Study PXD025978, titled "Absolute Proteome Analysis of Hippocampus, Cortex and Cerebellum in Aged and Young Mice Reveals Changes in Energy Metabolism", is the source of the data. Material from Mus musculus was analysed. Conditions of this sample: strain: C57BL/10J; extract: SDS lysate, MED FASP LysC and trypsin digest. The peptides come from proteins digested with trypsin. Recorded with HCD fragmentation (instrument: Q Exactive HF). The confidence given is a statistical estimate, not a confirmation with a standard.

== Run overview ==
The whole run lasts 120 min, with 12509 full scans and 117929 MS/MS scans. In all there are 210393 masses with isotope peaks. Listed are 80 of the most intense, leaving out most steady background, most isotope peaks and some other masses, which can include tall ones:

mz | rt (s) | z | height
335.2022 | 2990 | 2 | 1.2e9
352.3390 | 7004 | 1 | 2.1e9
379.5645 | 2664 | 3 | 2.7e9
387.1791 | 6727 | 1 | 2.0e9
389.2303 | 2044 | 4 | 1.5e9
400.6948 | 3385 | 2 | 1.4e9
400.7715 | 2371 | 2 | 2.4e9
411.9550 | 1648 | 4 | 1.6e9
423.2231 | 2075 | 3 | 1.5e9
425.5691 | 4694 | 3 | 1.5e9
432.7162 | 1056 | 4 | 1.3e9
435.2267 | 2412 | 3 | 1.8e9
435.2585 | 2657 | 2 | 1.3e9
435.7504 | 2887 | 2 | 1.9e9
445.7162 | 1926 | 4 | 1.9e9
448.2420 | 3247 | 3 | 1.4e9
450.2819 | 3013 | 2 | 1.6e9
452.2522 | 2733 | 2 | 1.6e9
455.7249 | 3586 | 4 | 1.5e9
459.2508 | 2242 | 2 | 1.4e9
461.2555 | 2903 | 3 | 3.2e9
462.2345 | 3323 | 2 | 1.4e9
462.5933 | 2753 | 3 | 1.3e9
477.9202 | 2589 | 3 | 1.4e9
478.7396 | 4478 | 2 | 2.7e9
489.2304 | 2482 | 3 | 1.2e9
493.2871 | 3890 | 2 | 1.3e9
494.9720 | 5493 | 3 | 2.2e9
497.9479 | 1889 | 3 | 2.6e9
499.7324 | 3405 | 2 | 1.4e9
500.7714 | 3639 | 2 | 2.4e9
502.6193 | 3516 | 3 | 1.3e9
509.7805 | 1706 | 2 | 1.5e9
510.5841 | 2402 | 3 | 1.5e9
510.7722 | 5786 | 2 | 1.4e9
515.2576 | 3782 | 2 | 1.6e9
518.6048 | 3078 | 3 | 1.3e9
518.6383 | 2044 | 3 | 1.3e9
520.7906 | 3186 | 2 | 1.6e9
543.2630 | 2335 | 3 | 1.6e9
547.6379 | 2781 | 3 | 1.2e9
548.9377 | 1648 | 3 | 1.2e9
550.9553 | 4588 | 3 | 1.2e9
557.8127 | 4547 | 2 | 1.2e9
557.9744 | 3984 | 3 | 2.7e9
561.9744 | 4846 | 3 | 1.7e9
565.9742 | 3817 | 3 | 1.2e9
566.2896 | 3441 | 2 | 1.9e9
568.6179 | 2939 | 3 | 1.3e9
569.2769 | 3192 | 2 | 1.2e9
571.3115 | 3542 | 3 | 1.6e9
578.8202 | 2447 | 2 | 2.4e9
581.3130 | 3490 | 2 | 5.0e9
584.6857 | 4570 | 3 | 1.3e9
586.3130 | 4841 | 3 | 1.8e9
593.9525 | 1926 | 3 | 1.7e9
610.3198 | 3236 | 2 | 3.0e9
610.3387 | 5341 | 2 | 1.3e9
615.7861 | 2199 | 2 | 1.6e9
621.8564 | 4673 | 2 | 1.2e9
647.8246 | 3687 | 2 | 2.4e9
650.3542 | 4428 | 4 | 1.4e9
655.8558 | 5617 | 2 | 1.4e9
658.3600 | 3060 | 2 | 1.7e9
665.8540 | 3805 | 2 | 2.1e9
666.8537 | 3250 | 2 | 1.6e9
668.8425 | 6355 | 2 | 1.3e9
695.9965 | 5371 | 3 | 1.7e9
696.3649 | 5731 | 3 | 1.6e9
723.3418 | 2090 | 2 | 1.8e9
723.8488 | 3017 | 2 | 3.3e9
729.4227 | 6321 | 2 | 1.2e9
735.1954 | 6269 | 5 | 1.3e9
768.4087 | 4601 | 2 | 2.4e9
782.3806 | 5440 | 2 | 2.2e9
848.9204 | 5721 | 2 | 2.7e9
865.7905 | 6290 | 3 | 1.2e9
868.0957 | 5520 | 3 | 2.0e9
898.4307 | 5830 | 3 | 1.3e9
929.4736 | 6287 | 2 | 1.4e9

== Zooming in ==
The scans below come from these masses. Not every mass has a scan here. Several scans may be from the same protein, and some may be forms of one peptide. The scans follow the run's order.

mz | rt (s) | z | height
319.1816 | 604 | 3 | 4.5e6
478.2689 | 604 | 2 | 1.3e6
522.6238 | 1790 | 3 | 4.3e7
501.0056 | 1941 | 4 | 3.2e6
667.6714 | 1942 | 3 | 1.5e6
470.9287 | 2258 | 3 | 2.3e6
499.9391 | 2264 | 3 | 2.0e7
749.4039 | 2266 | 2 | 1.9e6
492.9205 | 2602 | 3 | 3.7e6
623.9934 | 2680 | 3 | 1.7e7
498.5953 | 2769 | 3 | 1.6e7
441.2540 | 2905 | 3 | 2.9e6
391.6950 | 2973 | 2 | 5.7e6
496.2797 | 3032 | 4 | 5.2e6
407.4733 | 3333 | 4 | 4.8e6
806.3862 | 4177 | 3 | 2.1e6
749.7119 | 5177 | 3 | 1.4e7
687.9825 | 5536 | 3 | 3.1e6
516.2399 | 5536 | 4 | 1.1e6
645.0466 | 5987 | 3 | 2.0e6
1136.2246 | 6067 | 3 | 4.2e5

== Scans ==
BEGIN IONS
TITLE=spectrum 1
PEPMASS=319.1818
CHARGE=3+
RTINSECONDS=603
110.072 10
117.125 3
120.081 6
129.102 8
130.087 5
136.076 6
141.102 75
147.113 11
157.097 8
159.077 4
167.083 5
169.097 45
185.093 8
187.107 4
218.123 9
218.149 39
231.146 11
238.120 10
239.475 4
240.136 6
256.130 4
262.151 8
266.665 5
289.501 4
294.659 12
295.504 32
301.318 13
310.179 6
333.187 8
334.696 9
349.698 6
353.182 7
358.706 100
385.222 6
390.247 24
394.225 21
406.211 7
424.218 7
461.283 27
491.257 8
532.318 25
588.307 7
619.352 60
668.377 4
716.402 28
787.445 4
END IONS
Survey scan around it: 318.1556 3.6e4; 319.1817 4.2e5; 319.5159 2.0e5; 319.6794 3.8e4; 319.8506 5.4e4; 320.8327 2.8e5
Best candidate: APAPSAASRK
Conf.: 99%
Alternatives: none
Ions assigned: 129.10 = y1-H2O | 130.09 = y1-NH3 | 141.10 = a2 | 147.11 = y1 | 157.10 = internal PS-CO | 159.08 = internal SA | 167.08 = internal PS-H2O | 169.10 = b2 | 185.09 = internal PS | 231.15 = y4++ | 238.12 = internal APS-H2O | 239.48 = y7+++ | 240.14 = b3 | 256.13 = internal APS | 266.67 = y5++ | 295.50 = y9+++ | 310.18 = y6++ | 349.70 = y7-H2O++ | 353.18 = internal PAPS | 358.71 = y7++ | 385.22 = y8-H2O++ | 390.25 = y3 | 394.23 = y8++ | 406.21 = b5-H2O | 424.22 = b5 | 461.28 = y4 | 532.32 = y5 | 619.35 = y6 | 716.40 = y7 | 787.45 = y8

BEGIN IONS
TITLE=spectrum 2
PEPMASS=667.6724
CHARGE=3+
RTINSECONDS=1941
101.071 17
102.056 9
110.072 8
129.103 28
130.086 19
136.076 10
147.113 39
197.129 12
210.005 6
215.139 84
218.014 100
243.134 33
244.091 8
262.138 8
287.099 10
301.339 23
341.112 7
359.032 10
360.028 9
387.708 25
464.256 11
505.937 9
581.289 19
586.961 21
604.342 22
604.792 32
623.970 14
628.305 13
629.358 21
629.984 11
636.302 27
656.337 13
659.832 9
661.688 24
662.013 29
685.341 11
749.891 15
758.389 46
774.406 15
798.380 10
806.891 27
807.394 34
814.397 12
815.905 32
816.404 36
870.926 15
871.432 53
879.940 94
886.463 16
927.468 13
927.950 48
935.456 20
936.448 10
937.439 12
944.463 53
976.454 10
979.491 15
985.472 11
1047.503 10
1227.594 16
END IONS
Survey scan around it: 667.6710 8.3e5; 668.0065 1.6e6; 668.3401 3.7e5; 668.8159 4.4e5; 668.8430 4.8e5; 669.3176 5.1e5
Best candidate: LEQDLRAQASDNREIDK
Conf.: 99%
Alternatives: none
Ions assigned: 101.07 = immonium Q | 102.06 = immonium E | 129.10 = y1-H2O | 130.09 = y1-NH3 | 147.11 = y1 | 215.14 = a2 | 243.13 = b2 | 244.09 = internal QD | 262.14 = y2 | 387.71 = y6++ | 581.29 = b5-H2O | 586.96 = y15+++ | 749.89 = y13-NH3++ | 758.39 = y13++ | 774.41 = y6 | 806.89 = y14-H2O++ | 807.39 = y14-NH3++ | 815.91 = y14++ | 816.40 = y14++ isotope | 870.93 = y15-H2O++ | 871.43 = y7-H2O | 879.94 = y15++ | 927.95 = b16++ | 935.46 = y16-H2O++ | 944.46 = y16++ | 976.45 = y8 | 1047.50 = y9 | 1227.59 = b11

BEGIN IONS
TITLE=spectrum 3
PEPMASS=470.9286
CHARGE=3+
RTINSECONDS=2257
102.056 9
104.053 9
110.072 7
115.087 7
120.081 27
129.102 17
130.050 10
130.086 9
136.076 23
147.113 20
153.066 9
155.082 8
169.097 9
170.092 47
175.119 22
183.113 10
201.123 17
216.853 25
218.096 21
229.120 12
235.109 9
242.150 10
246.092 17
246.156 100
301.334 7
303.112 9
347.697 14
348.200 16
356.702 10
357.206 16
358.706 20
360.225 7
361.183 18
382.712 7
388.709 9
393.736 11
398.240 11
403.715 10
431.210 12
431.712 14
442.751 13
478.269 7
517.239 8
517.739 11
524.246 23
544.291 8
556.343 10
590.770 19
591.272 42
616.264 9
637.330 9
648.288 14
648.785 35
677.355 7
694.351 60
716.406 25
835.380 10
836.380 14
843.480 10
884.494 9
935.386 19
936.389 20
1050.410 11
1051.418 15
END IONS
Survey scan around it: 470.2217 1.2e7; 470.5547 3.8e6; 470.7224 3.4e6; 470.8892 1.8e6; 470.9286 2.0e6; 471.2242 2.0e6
Relative to scan 1, this peptide measures about 455.24 Da heavier. Recurring here: that scan's y1, y7 and y7++.
Best candidate: AGLVDAPAPSAASRK
Conf.: 85%
Alternatives: none of these, 15%
Ions assigned: 129.10 = y1-H2O | 130.09 = y1-NH3 | 147.11 = y1 | 242.15 = b3 | 358.71 = y7++ | 442.75 = y9++ | 478.27 = y10++ | 677.36 = b8-H2O | 716.41 = y7 | 884.49 = y9

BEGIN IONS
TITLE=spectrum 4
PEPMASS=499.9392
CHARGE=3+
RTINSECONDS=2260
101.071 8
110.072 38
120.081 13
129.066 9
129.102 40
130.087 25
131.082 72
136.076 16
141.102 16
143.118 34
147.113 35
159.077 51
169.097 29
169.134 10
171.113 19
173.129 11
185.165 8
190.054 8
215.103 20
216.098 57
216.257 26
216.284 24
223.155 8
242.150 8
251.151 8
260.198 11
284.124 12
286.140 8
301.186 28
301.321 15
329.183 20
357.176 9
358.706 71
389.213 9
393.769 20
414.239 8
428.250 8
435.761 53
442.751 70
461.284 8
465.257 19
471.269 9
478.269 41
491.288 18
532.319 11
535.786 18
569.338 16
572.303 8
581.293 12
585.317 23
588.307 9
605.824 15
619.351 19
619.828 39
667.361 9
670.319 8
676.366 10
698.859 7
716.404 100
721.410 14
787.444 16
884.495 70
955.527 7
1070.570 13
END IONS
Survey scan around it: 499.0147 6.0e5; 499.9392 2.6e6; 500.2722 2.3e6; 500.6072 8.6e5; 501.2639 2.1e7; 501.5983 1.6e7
Compared with scan 3, the neutral mass is about 87.03 Da heavier. Shared peaks include scan 3's y1, y7, y7++, y9, y9++ and y10++. Shifted by that mass: that scan's b3 to 329.18 (b4 here).
Best candidate: SAGLVDAPAPSAASRK
Conf.: 99%
Alternatives: none
Ions assigned: 101.07 = internal AG-CO | 129.07 = internal AG | 129.10 = y1-H2O | 130.09 = y1-NH3 | 131.08 = a2 | 141.10 = internal AP-CO | 143.12 = internal GL-CO | 147.11 = y1 | 159.08 = b2 | 169.10 = internal AP | 171.11 = internal GL | 215.10 = internal VD | 216.10 = b3 | 242.15 = internal AGL | 284.12 = internal DAP | 286.14 = internal VDA | 301.19 = a4 | 329.18 = b4 | 358.71 = y7++ | 428.25 = b5 | 442.75 = y9++ | 461.28 = y4 | 478.27 = y10++ | 532.32 = y5 | 535.79 = y11++ | 585.32 = y12++ | 619.35 = y6 | 716.40 = y7 | 787.44 = y8 | 884.50 = y9 | 955.53 = y10

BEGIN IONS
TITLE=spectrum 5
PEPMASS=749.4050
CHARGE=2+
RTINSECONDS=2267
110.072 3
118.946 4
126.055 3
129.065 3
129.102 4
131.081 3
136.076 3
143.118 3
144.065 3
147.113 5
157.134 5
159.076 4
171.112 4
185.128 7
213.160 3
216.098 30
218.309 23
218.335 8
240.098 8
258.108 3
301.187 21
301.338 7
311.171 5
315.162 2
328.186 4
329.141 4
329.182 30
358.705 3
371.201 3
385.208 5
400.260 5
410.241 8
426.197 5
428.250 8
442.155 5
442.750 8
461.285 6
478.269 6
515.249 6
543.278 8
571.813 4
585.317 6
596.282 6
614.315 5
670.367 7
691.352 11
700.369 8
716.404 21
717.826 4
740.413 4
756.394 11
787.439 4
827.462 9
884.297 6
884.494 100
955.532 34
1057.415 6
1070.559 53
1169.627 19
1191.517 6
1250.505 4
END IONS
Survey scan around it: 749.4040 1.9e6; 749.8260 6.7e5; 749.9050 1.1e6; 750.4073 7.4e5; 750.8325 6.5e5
The same neutral mass as scan 4, in a different charge state and at about the same time. Shared peaks include that scan's y4, y7, y8, y9, y9++, y10, y10++ and y12++.
Best candidate: SAGLVDAPAPSAASRK
Conf.: 99%
Alternatives: none
Ions assigned: 129.07 = internal AG | 129.10 = y1-H2O | 131.08 = a2 | 143.12 = internal GL-CO | 147.11 = y1 | 159.08 = b2 | 171.11 = internal GL | 213.16 = internal LV | 216.10 = b3 | 301.19 = a4 | 311.17 = b4-H2O | 328.19 = internal LVD | 329.18 = b4 | 385.21 = internal GLVD | 410.24 = b5-H2O | 428.25 = b5 | 442.75 = y9++ | 461.29 = y4 | 478.27 = y10++ | 543.28 = b6 | 585.32 = y12++ | 614.32 = b7 | 670.37 = y14++ | 716.40 = y7 | 787.44 = y8 | 884.49 = y9 | 955.53 = y10 | 1070.56 = y11 | 1169.63 = y12

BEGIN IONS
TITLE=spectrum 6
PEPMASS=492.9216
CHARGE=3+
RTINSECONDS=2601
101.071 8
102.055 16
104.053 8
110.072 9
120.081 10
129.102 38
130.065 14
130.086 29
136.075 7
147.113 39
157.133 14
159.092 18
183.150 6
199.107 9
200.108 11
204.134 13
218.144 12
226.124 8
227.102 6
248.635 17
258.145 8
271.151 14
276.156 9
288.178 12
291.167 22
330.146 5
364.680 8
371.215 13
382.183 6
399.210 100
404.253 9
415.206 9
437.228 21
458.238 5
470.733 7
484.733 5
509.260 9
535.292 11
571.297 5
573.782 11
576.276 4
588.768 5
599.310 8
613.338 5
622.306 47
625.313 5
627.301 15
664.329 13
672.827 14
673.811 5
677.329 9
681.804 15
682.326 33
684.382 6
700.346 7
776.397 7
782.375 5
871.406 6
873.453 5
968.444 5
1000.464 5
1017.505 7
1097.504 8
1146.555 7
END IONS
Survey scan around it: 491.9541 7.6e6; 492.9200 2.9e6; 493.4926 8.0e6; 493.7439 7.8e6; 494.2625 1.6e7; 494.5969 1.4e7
Best candidate: INRTQAEEMLSGK
Conf.: 99%
Alternatives: none
Ions assigned: 101.07 = immonium Q | 102.06 = immonium E | 104.05 = immonium M | 129.10 = y1-H2O | 130.09 = y1-NH3 | 147.11 = y1 | 204.13 = y2 | 258.15 = internal LSG | 291.17 = y3 | 404.25 = y4 | 535.29 = y5 | 613.34 = b5 | 625.31 = y11++ | 664.33 = y6 | 673.81 = y12-NH3++ | 682.33 = y12++ | 684.38 = b6
Another precursor seems to contribute: RNQPMTPEAVRDNWEK [z=4] - 271.15 = b2 | 276.16 = y2 | 399.21 = b3 | 576.28 = y4 | 627.30 = b5 | 1017.51 = y8 | 1146.56 = y9

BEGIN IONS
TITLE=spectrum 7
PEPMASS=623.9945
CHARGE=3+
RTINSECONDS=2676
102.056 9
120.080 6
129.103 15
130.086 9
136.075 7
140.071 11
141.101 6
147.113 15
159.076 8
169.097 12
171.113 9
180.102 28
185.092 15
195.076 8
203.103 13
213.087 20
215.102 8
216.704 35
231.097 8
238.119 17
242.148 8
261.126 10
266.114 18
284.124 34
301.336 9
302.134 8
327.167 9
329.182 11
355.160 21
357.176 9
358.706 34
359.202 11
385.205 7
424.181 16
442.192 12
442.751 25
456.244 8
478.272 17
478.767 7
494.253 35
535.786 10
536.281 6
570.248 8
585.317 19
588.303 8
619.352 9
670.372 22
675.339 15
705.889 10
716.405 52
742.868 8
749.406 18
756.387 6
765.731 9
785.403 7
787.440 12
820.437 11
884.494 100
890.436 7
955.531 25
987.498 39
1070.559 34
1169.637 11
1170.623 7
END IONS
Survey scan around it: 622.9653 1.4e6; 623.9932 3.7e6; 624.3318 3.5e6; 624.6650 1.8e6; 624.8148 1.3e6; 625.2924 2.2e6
Against scan 4, this peptide measures about 372.17 Da heavier. The peaks in common include scan 4's y7++, y8, y9, y9++, y10, y10++, y11++ and y12++.
Best candidate: Q[Deamidated]TAASAGLVDAPAPSAASRK
Conf.: 99%
Alternatives: none
Ions assigned: 102.06 = a1 | 129.10 = y1-H2O | 130.09 = y1-NH3 | 141.10 = internal AP-CO | 147.11 = y1 | 159.08 = internal AS | 169.10 = internal AP | 171.11 = internal GL | 185.09 = internal PS | 203.10 = a2 | 213.09 = b2-H2O | 215.10 = internal VD | 231.10 = b2 | 242.15 = internal AGL | 284.12 = b3-H2O | 302.13 = b3 | 327.17 = internal APSA | 329.18 = internal SAGL | 355.16 = b4-H2O | 358.71 = y7++ | 385.21 = internal GLVD | 442.19 = b5-H2O | 442.75 = y9++ | 478.27 = y10++ | 535.79 = y11++ | 570.25 = b7-H2O | 585.32 = y12++ | 619.35 = y6 | 670.37 = y14++ | 705.89 = y15++ | 716.41 = y7 | 749.41 = y16++ | 787.44 = y8 | 820.44 = y18++ | 884.49 = y9 | 955.53 = y10 | 1070.56 = y11 | 1169.64 = y12

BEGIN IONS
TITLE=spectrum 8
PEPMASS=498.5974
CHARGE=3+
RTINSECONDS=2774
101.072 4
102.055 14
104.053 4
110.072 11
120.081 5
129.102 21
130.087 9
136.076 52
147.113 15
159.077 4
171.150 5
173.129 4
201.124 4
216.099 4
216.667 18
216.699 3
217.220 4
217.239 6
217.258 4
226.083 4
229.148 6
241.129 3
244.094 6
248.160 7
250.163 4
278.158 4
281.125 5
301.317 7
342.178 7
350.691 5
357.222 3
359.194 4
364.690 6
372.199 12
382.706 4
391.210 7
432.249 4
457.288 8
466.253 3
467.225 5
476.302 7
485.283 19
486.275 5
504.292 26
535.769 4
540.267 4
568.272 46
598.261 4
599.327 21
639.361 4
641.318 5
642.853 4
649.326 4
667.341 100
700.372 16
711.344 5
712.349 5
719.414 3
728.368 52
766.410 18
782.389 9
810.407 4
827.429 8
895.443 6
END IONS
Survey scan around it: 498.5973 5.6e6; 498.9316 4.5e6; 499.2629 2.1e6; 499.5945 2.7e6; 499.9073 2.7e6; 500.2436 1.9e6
Best candidate: VSGLLEEVAGGFTSK
Conf.: 60%
Alternatives: none of these, 40%
Ions assigned: 102.06 = immonium E | 120.08 = immonium F | 129.10 = y1-H2O | 130.09 = y1-NH3 | 147.11 = y1 | 649.33 = y7-H2O | 667.34 = y7 | 766.41 = y8 | 895.44 = y9

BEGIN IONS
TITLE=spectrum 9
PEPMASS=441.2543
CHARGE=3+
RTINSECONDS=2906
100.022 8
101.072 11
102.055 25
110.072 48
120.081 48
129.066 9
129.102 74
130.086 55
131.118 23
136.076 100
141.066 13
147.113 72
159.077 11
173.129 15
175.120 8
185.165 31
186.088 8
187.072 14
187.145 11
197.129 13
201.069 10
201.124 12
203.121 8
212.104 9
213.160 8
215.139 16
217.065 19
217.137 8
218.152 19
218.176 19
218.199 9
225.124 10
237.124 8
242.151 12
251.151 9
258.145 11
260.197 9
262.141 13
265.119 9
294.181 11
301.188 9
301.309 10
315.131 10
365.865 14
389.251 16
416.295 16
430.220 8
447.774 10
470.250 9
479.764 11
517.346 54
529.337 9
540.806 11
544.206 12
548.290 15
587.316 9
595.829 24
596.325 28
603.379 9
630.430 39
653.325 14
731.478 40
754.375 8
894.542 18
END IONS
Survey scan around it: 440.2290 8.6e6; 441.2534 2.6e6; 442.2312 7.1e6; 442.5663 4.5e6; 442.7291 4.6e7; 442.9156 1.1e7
Best candidate: IQGEYTLTLRK
Conf.: 99%
Alternatives: none
Ions assigned: 101.07 = immonium Q | 102.06 = immonium E | 129.10 = y1-H2O | 130.09 = y1-NH3 | 136.08 = immonium Y | 147.11 = y1 | 225.12 = b2-NH3 | 242.15 = b2 | 315.13 = internal QGE | 416.30 = y3 | 447.77 = y7++ | 517.35 = y4 | 540.81 = y9++ | 595.83 = y10-H2O++ | 596.33 = y10-NH3++ | 630.43 = y5 | 731.48 = y6 | 894.54 = y7

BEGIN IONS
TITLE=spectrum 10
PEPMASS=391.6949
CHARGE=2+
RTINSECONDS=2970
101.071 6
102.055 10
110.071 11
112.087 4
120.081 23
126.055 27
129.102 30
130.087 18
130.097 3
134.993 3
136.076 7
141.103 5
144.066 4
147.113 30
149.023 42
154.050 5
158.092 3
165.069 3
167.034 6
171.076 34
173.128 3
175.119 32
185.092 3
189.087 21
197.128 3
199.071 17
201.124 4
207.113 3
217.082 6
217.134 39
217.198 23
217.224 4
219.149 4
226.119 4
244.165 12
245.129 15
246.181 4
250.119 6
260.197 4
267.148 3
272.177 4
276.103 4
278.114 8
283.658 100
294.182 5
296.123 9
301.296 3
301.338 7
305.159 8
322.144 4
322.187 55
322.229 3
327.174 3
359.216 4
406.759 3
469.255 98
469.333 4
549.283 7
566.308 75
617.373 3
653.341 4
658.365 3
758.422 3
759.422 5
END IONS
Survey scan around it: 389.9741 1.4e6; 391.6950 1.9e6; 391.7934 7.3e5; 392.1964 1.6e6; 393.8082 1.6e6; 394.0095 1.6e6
Best candidate: none found

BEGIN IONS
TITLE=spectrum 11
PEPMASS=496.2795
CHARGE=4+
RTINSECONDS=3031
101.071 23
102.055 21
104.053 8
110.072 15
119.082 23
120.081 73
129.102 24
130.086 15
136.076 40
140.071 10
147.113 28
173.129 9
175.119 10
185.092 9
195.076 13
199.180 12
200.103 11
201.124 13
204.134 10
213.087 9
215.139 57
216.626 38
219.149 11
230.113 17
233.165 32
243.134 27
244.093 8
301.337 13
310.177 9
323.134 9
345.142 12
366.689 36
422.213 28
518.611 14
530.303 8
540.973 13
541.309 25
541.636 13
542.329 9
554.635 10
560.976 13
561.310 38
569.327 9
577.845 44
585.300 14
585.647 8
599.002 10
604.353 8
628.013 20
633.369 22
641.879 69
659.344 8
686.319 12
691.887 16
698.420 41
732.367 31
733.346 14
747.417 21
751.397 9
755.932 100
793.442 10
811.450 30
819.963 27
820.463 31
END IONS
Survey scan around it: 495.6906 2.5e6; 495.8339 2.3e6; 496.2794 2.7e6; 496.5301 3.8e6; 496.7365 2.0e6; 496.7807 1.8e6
Best candidate: IETQDIQALRFHRNLK
Conf.: 99%
Alternatives: none
Ions assigned: 101.07 = immonium Q | 102.06 = immonium E | 110.07 = immonium H | 120.08 = immonium F | 129.10 = y1-H2O | 130.09 = y1-NH3 | 147.11 = y1 | 200.10 = internal QA | 215.14 = a2 | 230.11 = internal TQ | 243.13 = b2 | 244.09 = internal QD | 345.14 = internal TQD | 542.33 = y8++ | 577.85 = y9++ | 633.37 = y10-NH3++ | 641.88 = y10++ | 698.42 = y11++ | 747.42 = y12-NH3++ | 755.93 = y12++ | 811.45 = y13-NH3++ | 819.96 = y13++ | 820.46 = y13++ isotope

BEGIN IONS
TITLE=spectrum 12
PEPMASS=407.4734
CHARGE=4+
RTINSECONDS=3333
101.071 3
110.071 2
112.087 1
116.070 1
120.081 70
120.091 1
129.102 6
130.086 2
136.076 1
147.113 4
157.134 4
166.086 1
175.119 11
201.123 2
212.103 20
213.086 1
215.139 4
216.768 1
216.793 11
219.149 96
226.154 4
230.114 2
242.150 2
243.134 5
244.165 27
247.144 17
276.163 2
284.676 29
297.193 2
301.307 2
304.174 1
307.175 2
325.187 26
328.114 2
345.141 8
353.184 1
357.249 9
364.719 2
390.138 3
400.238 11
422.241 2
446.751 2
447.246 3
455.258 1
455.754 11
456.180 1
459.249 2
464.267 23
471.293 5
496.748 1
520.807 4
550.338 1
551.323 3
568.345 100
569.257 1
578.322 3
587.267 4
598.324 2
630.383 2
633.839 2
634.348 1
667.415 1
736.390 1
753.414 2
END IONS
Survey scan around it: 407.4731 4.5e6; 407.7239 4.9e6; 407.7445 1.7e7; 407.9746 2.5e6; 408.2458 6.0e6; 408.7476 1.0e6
Against scan 11, the neutral mass is about 355.22 Da lighter. Recurring here: scan 11's b2. Shifted by that mass, divided by the ion's charge: that scan's y8++ to 364.72 (y5++ here), y9++ to 400.24 (y6++ here), y10++ to 464.27 (y7++ here), y11++ to 520.81 (y8++ here), y12++ to 578.32 (y9++ here).
Best candidate: IETQDIQALRFHR
Conf.: 99%
Alternatives: none
Ions assigned: 101.07 = immonium Q | 110.07 = immonium H | 112.09 = immonium R-NH3 | 120.08 = immonium F | 175.12 = y1 | 215.14 = a2 | 243.13 = b2 | 345.14 = internal TQD | 364.72 = y5++ | 400.24 = y6++ | 455.75 = y7-NH3++ | 459.25 = y3 | 464.27 = y7++ | 520.81 = y8++ | 569.26 = b5-H2O | 578.32 = y9++ | 587.27 = b5 | 598.32 = y4-NH3 | 633.84 = y10-NH3++

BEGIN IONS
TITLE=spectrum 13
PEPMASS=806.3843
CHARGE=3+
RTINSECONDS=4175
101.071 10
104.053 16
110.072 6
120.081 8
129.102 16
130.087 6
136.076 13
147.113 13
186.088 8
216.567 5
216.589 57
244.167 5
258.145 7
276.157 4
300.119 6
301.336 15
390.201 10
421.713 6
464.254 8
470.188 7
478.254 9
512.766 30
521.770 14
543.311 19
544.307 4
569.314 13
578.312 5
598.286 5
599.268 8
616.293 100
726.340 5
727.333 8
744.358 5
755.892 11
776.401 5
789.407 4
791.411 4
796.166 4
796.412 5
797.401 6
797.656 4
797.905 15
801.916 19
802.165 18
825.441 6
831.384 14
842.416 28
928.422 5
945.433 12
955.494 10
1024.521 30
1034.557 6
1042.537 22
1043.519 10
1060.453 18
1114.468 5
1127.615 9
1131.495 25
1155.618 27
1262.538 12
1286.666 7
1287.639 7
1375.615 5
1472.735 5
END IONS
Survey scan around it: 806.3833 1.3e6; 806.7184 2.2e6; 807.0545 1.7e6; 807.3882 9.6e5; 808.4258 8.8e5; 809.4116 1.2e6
Best candidate: VGRVMPSDLSLMADNSQPENEK
Conf.: 99%
Alternatives: none
Ions assigned: 101.07 = immonium Q | 104.05 = immonium M | 129.10 = a2 | 130.09 = y1-NH3 | 147.11 = y1 | 258.15 = y2-H2O | 276.16 = y2 | 300.12 = internal PSD | 390.20 = y3 | 421.71 = b8++ | 470.19 = internal PENE | 478.25 = b9++ | 512.77 = b10-H2O++ | 521.77 = b10++ | 543.31 = b5 | 569.31 = b11-H2O++ | 578.31 = b11++ | 598.29 = y5-H2O | 599.27 = y5-NH3 | 616.29 = y5 | 726.34 = y6-H2O | 727.33 = y6-NH3 | 744.36 = y6 | 831.38 = y7 | 842.42 = b8 | 945.43 = y8 | 955.49 = b9 | 1024.52 = b10-H2O | 1042.54 = b10 | 1060.45 = y9 | 1114.47 = y10-NH3 | 1131.50 = y10 | 1155.62 = b11 | 1262.54 = y11 | 1286.67 = b12 | 1375.62 = y12 | 1472.74 = b14

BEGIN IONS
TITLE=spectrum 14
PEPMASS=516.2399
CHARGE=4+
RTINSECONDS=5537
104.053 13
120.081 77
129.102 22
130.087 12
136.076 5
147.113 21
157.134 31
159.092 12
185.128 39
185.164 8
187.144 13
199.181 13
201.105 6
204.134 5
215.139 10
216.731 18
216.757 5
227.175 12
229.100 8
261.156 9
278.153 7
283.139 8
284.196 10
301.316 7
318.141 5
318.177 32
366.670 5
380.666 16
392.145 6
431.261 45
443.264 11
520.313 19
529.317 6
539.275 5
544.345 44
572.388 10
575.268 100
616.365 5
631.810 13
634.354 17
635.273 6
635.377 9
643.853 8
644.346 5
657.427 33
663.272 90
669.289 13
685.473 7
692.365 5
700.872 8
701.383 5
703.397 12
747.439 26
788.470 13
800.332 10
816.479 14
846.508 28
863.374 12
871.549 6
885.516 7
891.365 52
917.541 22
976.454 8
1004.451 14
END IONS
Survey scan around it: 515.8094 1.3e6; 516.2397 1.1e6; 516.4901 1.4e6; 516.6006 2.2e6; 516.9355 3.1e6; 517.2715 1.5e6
Best candidate: RDRSQLYDDLMDEFMK
Conf.: 90%
Alternatives: none
Ions assigned: 104.05 = immonium M | 120.08 = immonium F | 129.10 = y1-H2O | 130.09 = y1-NH3 | 136.08 = immonium Y | 147.11 = y1 | 278.15 = y2 | 392.15 = internal DEF | 575.27 = b9++ | 631.81 = b10++ | 669.29 = y5 | 800.33 = y6

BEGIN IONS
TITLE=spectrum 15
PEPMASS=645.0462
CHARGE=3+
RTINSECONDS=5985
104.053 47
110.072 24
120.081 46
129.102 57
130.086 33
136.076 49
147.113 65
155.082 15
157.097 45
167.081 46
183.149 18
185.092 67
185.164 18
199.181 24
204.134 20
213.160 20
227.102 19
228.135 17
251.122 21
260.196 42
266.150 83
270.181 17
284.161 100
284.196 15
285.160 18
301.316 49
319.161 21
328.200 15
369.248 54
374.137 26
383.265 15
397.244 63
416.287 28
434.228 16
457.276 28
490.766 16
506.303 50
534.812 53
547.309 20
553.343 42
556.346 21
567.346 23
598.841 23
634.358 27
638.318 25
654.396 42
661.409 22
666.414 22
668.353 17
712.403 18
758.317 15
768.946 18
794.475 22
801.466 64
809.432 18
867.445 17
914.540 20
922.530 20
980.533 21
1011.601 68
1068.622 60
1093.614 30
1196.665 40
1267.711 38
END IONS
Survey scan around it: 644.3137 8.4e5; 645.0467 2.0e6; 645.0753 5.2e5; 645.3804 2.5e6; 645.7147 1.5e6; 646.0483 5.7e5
Best candidate: PSVIIGVAGAGPLFTHGVIK
Conf.: 99%
Alternatives: none
Ions assigned: 110.07 = immonium H | 120.08 = immonium F | 129.10 = y1-H2O | 130.09 = y1-NH3 | 147.11 = y1 | 155.08 = internal GP | 157.10 = a2 | 167.08 = b2-H2O | 185.09 = b2 | 185.16 = internal VI-CO | 213.16 = internal VI | 228.14 = internal GVA | 260.20 = y2 | 266.15 = b3-H2O | 270.18 = internal IGV | 284.16 = b3 | 284.20 = internal IIG | 369.25 = a4 | 383.27 = internal VIIG | 397.24 = b4 | 416.29 = y4 | 506.30 = y9++ | 534.81 = y10++ | 553.34 = y5 | 567.35 = b6 | 598.84 = y12++ | 634.36 = y13++ | 654.40 = y6 | 666.41 = b7 | 712.40 = y15++ | 768.95 = y16++ | 794.48 = b9 | 801.47 = y7 | 914.54 = y8 | 922.53 = b11 | 1011.60 = y9 | 1068.62 = y10 | 1196.67 = y12 | 1267.71 = y13

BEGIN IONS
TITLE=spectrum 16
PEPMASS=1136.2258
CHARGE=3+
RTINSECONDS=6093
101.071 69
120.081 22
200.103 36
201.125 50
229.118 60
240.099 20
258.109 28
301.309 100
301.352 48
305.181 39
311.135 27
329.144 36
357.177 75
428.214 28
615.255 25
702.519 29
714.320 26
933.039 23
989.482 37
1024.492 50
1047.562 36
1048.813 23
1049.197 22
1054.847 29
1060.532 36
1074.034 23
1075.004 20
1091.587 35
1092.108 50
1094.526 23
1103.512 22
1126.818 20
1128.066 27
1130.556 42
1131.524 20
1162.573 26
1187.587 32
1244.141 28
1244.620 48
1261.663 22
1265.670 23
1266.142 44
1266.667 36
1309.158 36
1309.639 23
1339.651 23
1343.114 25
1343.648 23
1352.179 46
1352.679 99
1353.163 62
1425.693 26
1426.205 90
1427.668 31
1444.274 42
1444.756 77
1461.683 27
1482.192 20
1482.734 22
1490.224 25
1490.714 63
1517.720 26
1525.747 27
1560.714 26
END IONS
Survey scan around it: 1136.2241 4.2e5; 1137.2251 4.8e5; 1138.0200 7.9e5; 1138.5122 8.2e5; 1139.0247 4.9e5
Best candidate: VEQAEFSELNLVAHADGTYAVDMQVLRN[Deamidated]GTK
Conf.: 90%
Alternatives: none
Ions assigned: 101.07 = immonium Q | 120.08 = immonium F | 201.13 = a2 | 229.12 = b2 | 305.18 = y3 | 311.14 = internal EQA-H2O | 329.14 = internal EQA | 357.18 = b3 | 428.21 = b4 | 1024.49 = y19++ | 1047.56 = y9 | 1074.03 = y20++ | 1130.56 = y21++ | 1162.57 = y10 | 1187.59 = y22++ | 1244.14 = y23++ | 1244.62 = y11-NH3 | 1261.66 = y11 | 1343.65 = y25-NH3++ | 1352.18 = y25++ | 1352.68 = y25++ isotope | 1425.69 = y26++ | 1490.22 = y27++ | 1490.71 = y27++ isotope | 1525.75 = y28++

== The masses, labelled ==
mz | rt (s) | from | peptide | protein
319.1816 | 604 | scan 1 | APAPSAASRK | Syn2
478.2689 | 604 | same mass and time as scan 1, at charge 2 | APAPSAASRK | Syn2
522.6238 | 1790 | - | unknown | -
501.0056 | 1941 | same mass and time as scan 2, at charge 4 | LEQDLRAQASDNREIDK | Pik3r2
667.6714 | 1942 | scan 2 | LEQDLRAQASDNREIDK | Pik3r2
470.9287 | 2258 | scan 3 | AGLVDAPAPSAASRK | Syn2
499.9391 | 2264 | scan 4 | SAGLVDAPAPSAASRK | Syn2
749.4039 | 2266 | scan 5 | SAGLVDAPAPSAASRK | Syn2
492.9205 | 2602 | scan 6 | INRTQAEEMLSGK | Pik3r2
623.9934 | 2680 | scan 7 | Q[Deamidated]TAASAGLVDAPAPSAASRK | Syn2
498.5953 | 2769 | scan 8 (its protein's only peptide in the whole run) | VSGLLEEVAGGFTSK (uncertain) | Msh6, if the peptide is right (rests on one peptide)
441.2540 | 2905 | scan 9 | IQGEYTLTLRK | Pik3r2
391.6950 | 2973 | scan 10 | unknown | -
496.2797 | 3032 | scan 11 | IETQDIQALRFHRNLK | Me2
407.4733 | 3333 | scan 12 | IETQDIQALRFHR | Me2
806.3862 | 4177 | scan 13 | VGRVMPSDLSLMADNSQPENEK | Foxk2
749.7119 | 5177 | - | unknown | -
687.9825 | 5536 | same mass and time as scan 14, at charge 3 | RDRSQLYDDLMDEFMK | Me2
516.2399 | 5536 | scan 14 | RDRSQLYDDLMDEFMK | Me2
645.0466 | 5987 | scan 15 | PSVIIGVAGAGPLFTHGVIK | Me2
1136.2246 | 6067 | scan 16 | VEQAEFSELNLVAHADGTYAVDMQVLRN[Deamidated]GTK | Syn2

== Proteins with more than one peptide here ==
- Scans 1, 3, 4, 5, 7 and 16: 5 peptides of Synapsin-2 (Syn2, Q64332). These scans cover residues 94-113 and 144-174 of its 586 residues.
- Scans 2, 6 and 9: 3 peptides of Phosphatidylinositol 3-kinase regulatory subunit beta (Pik3r2, O08908). These scans cover residues 355-365, 536-552 and 621-633 of its 722 residues.
- Scans 11, 12, 14 and 15: 4 peptides of NAD-dependent malic enzyme, mitochondrial (Me2, Q99KE1). These scans cover residues 58-73, 225-240 and 386-405 of its 589 residues.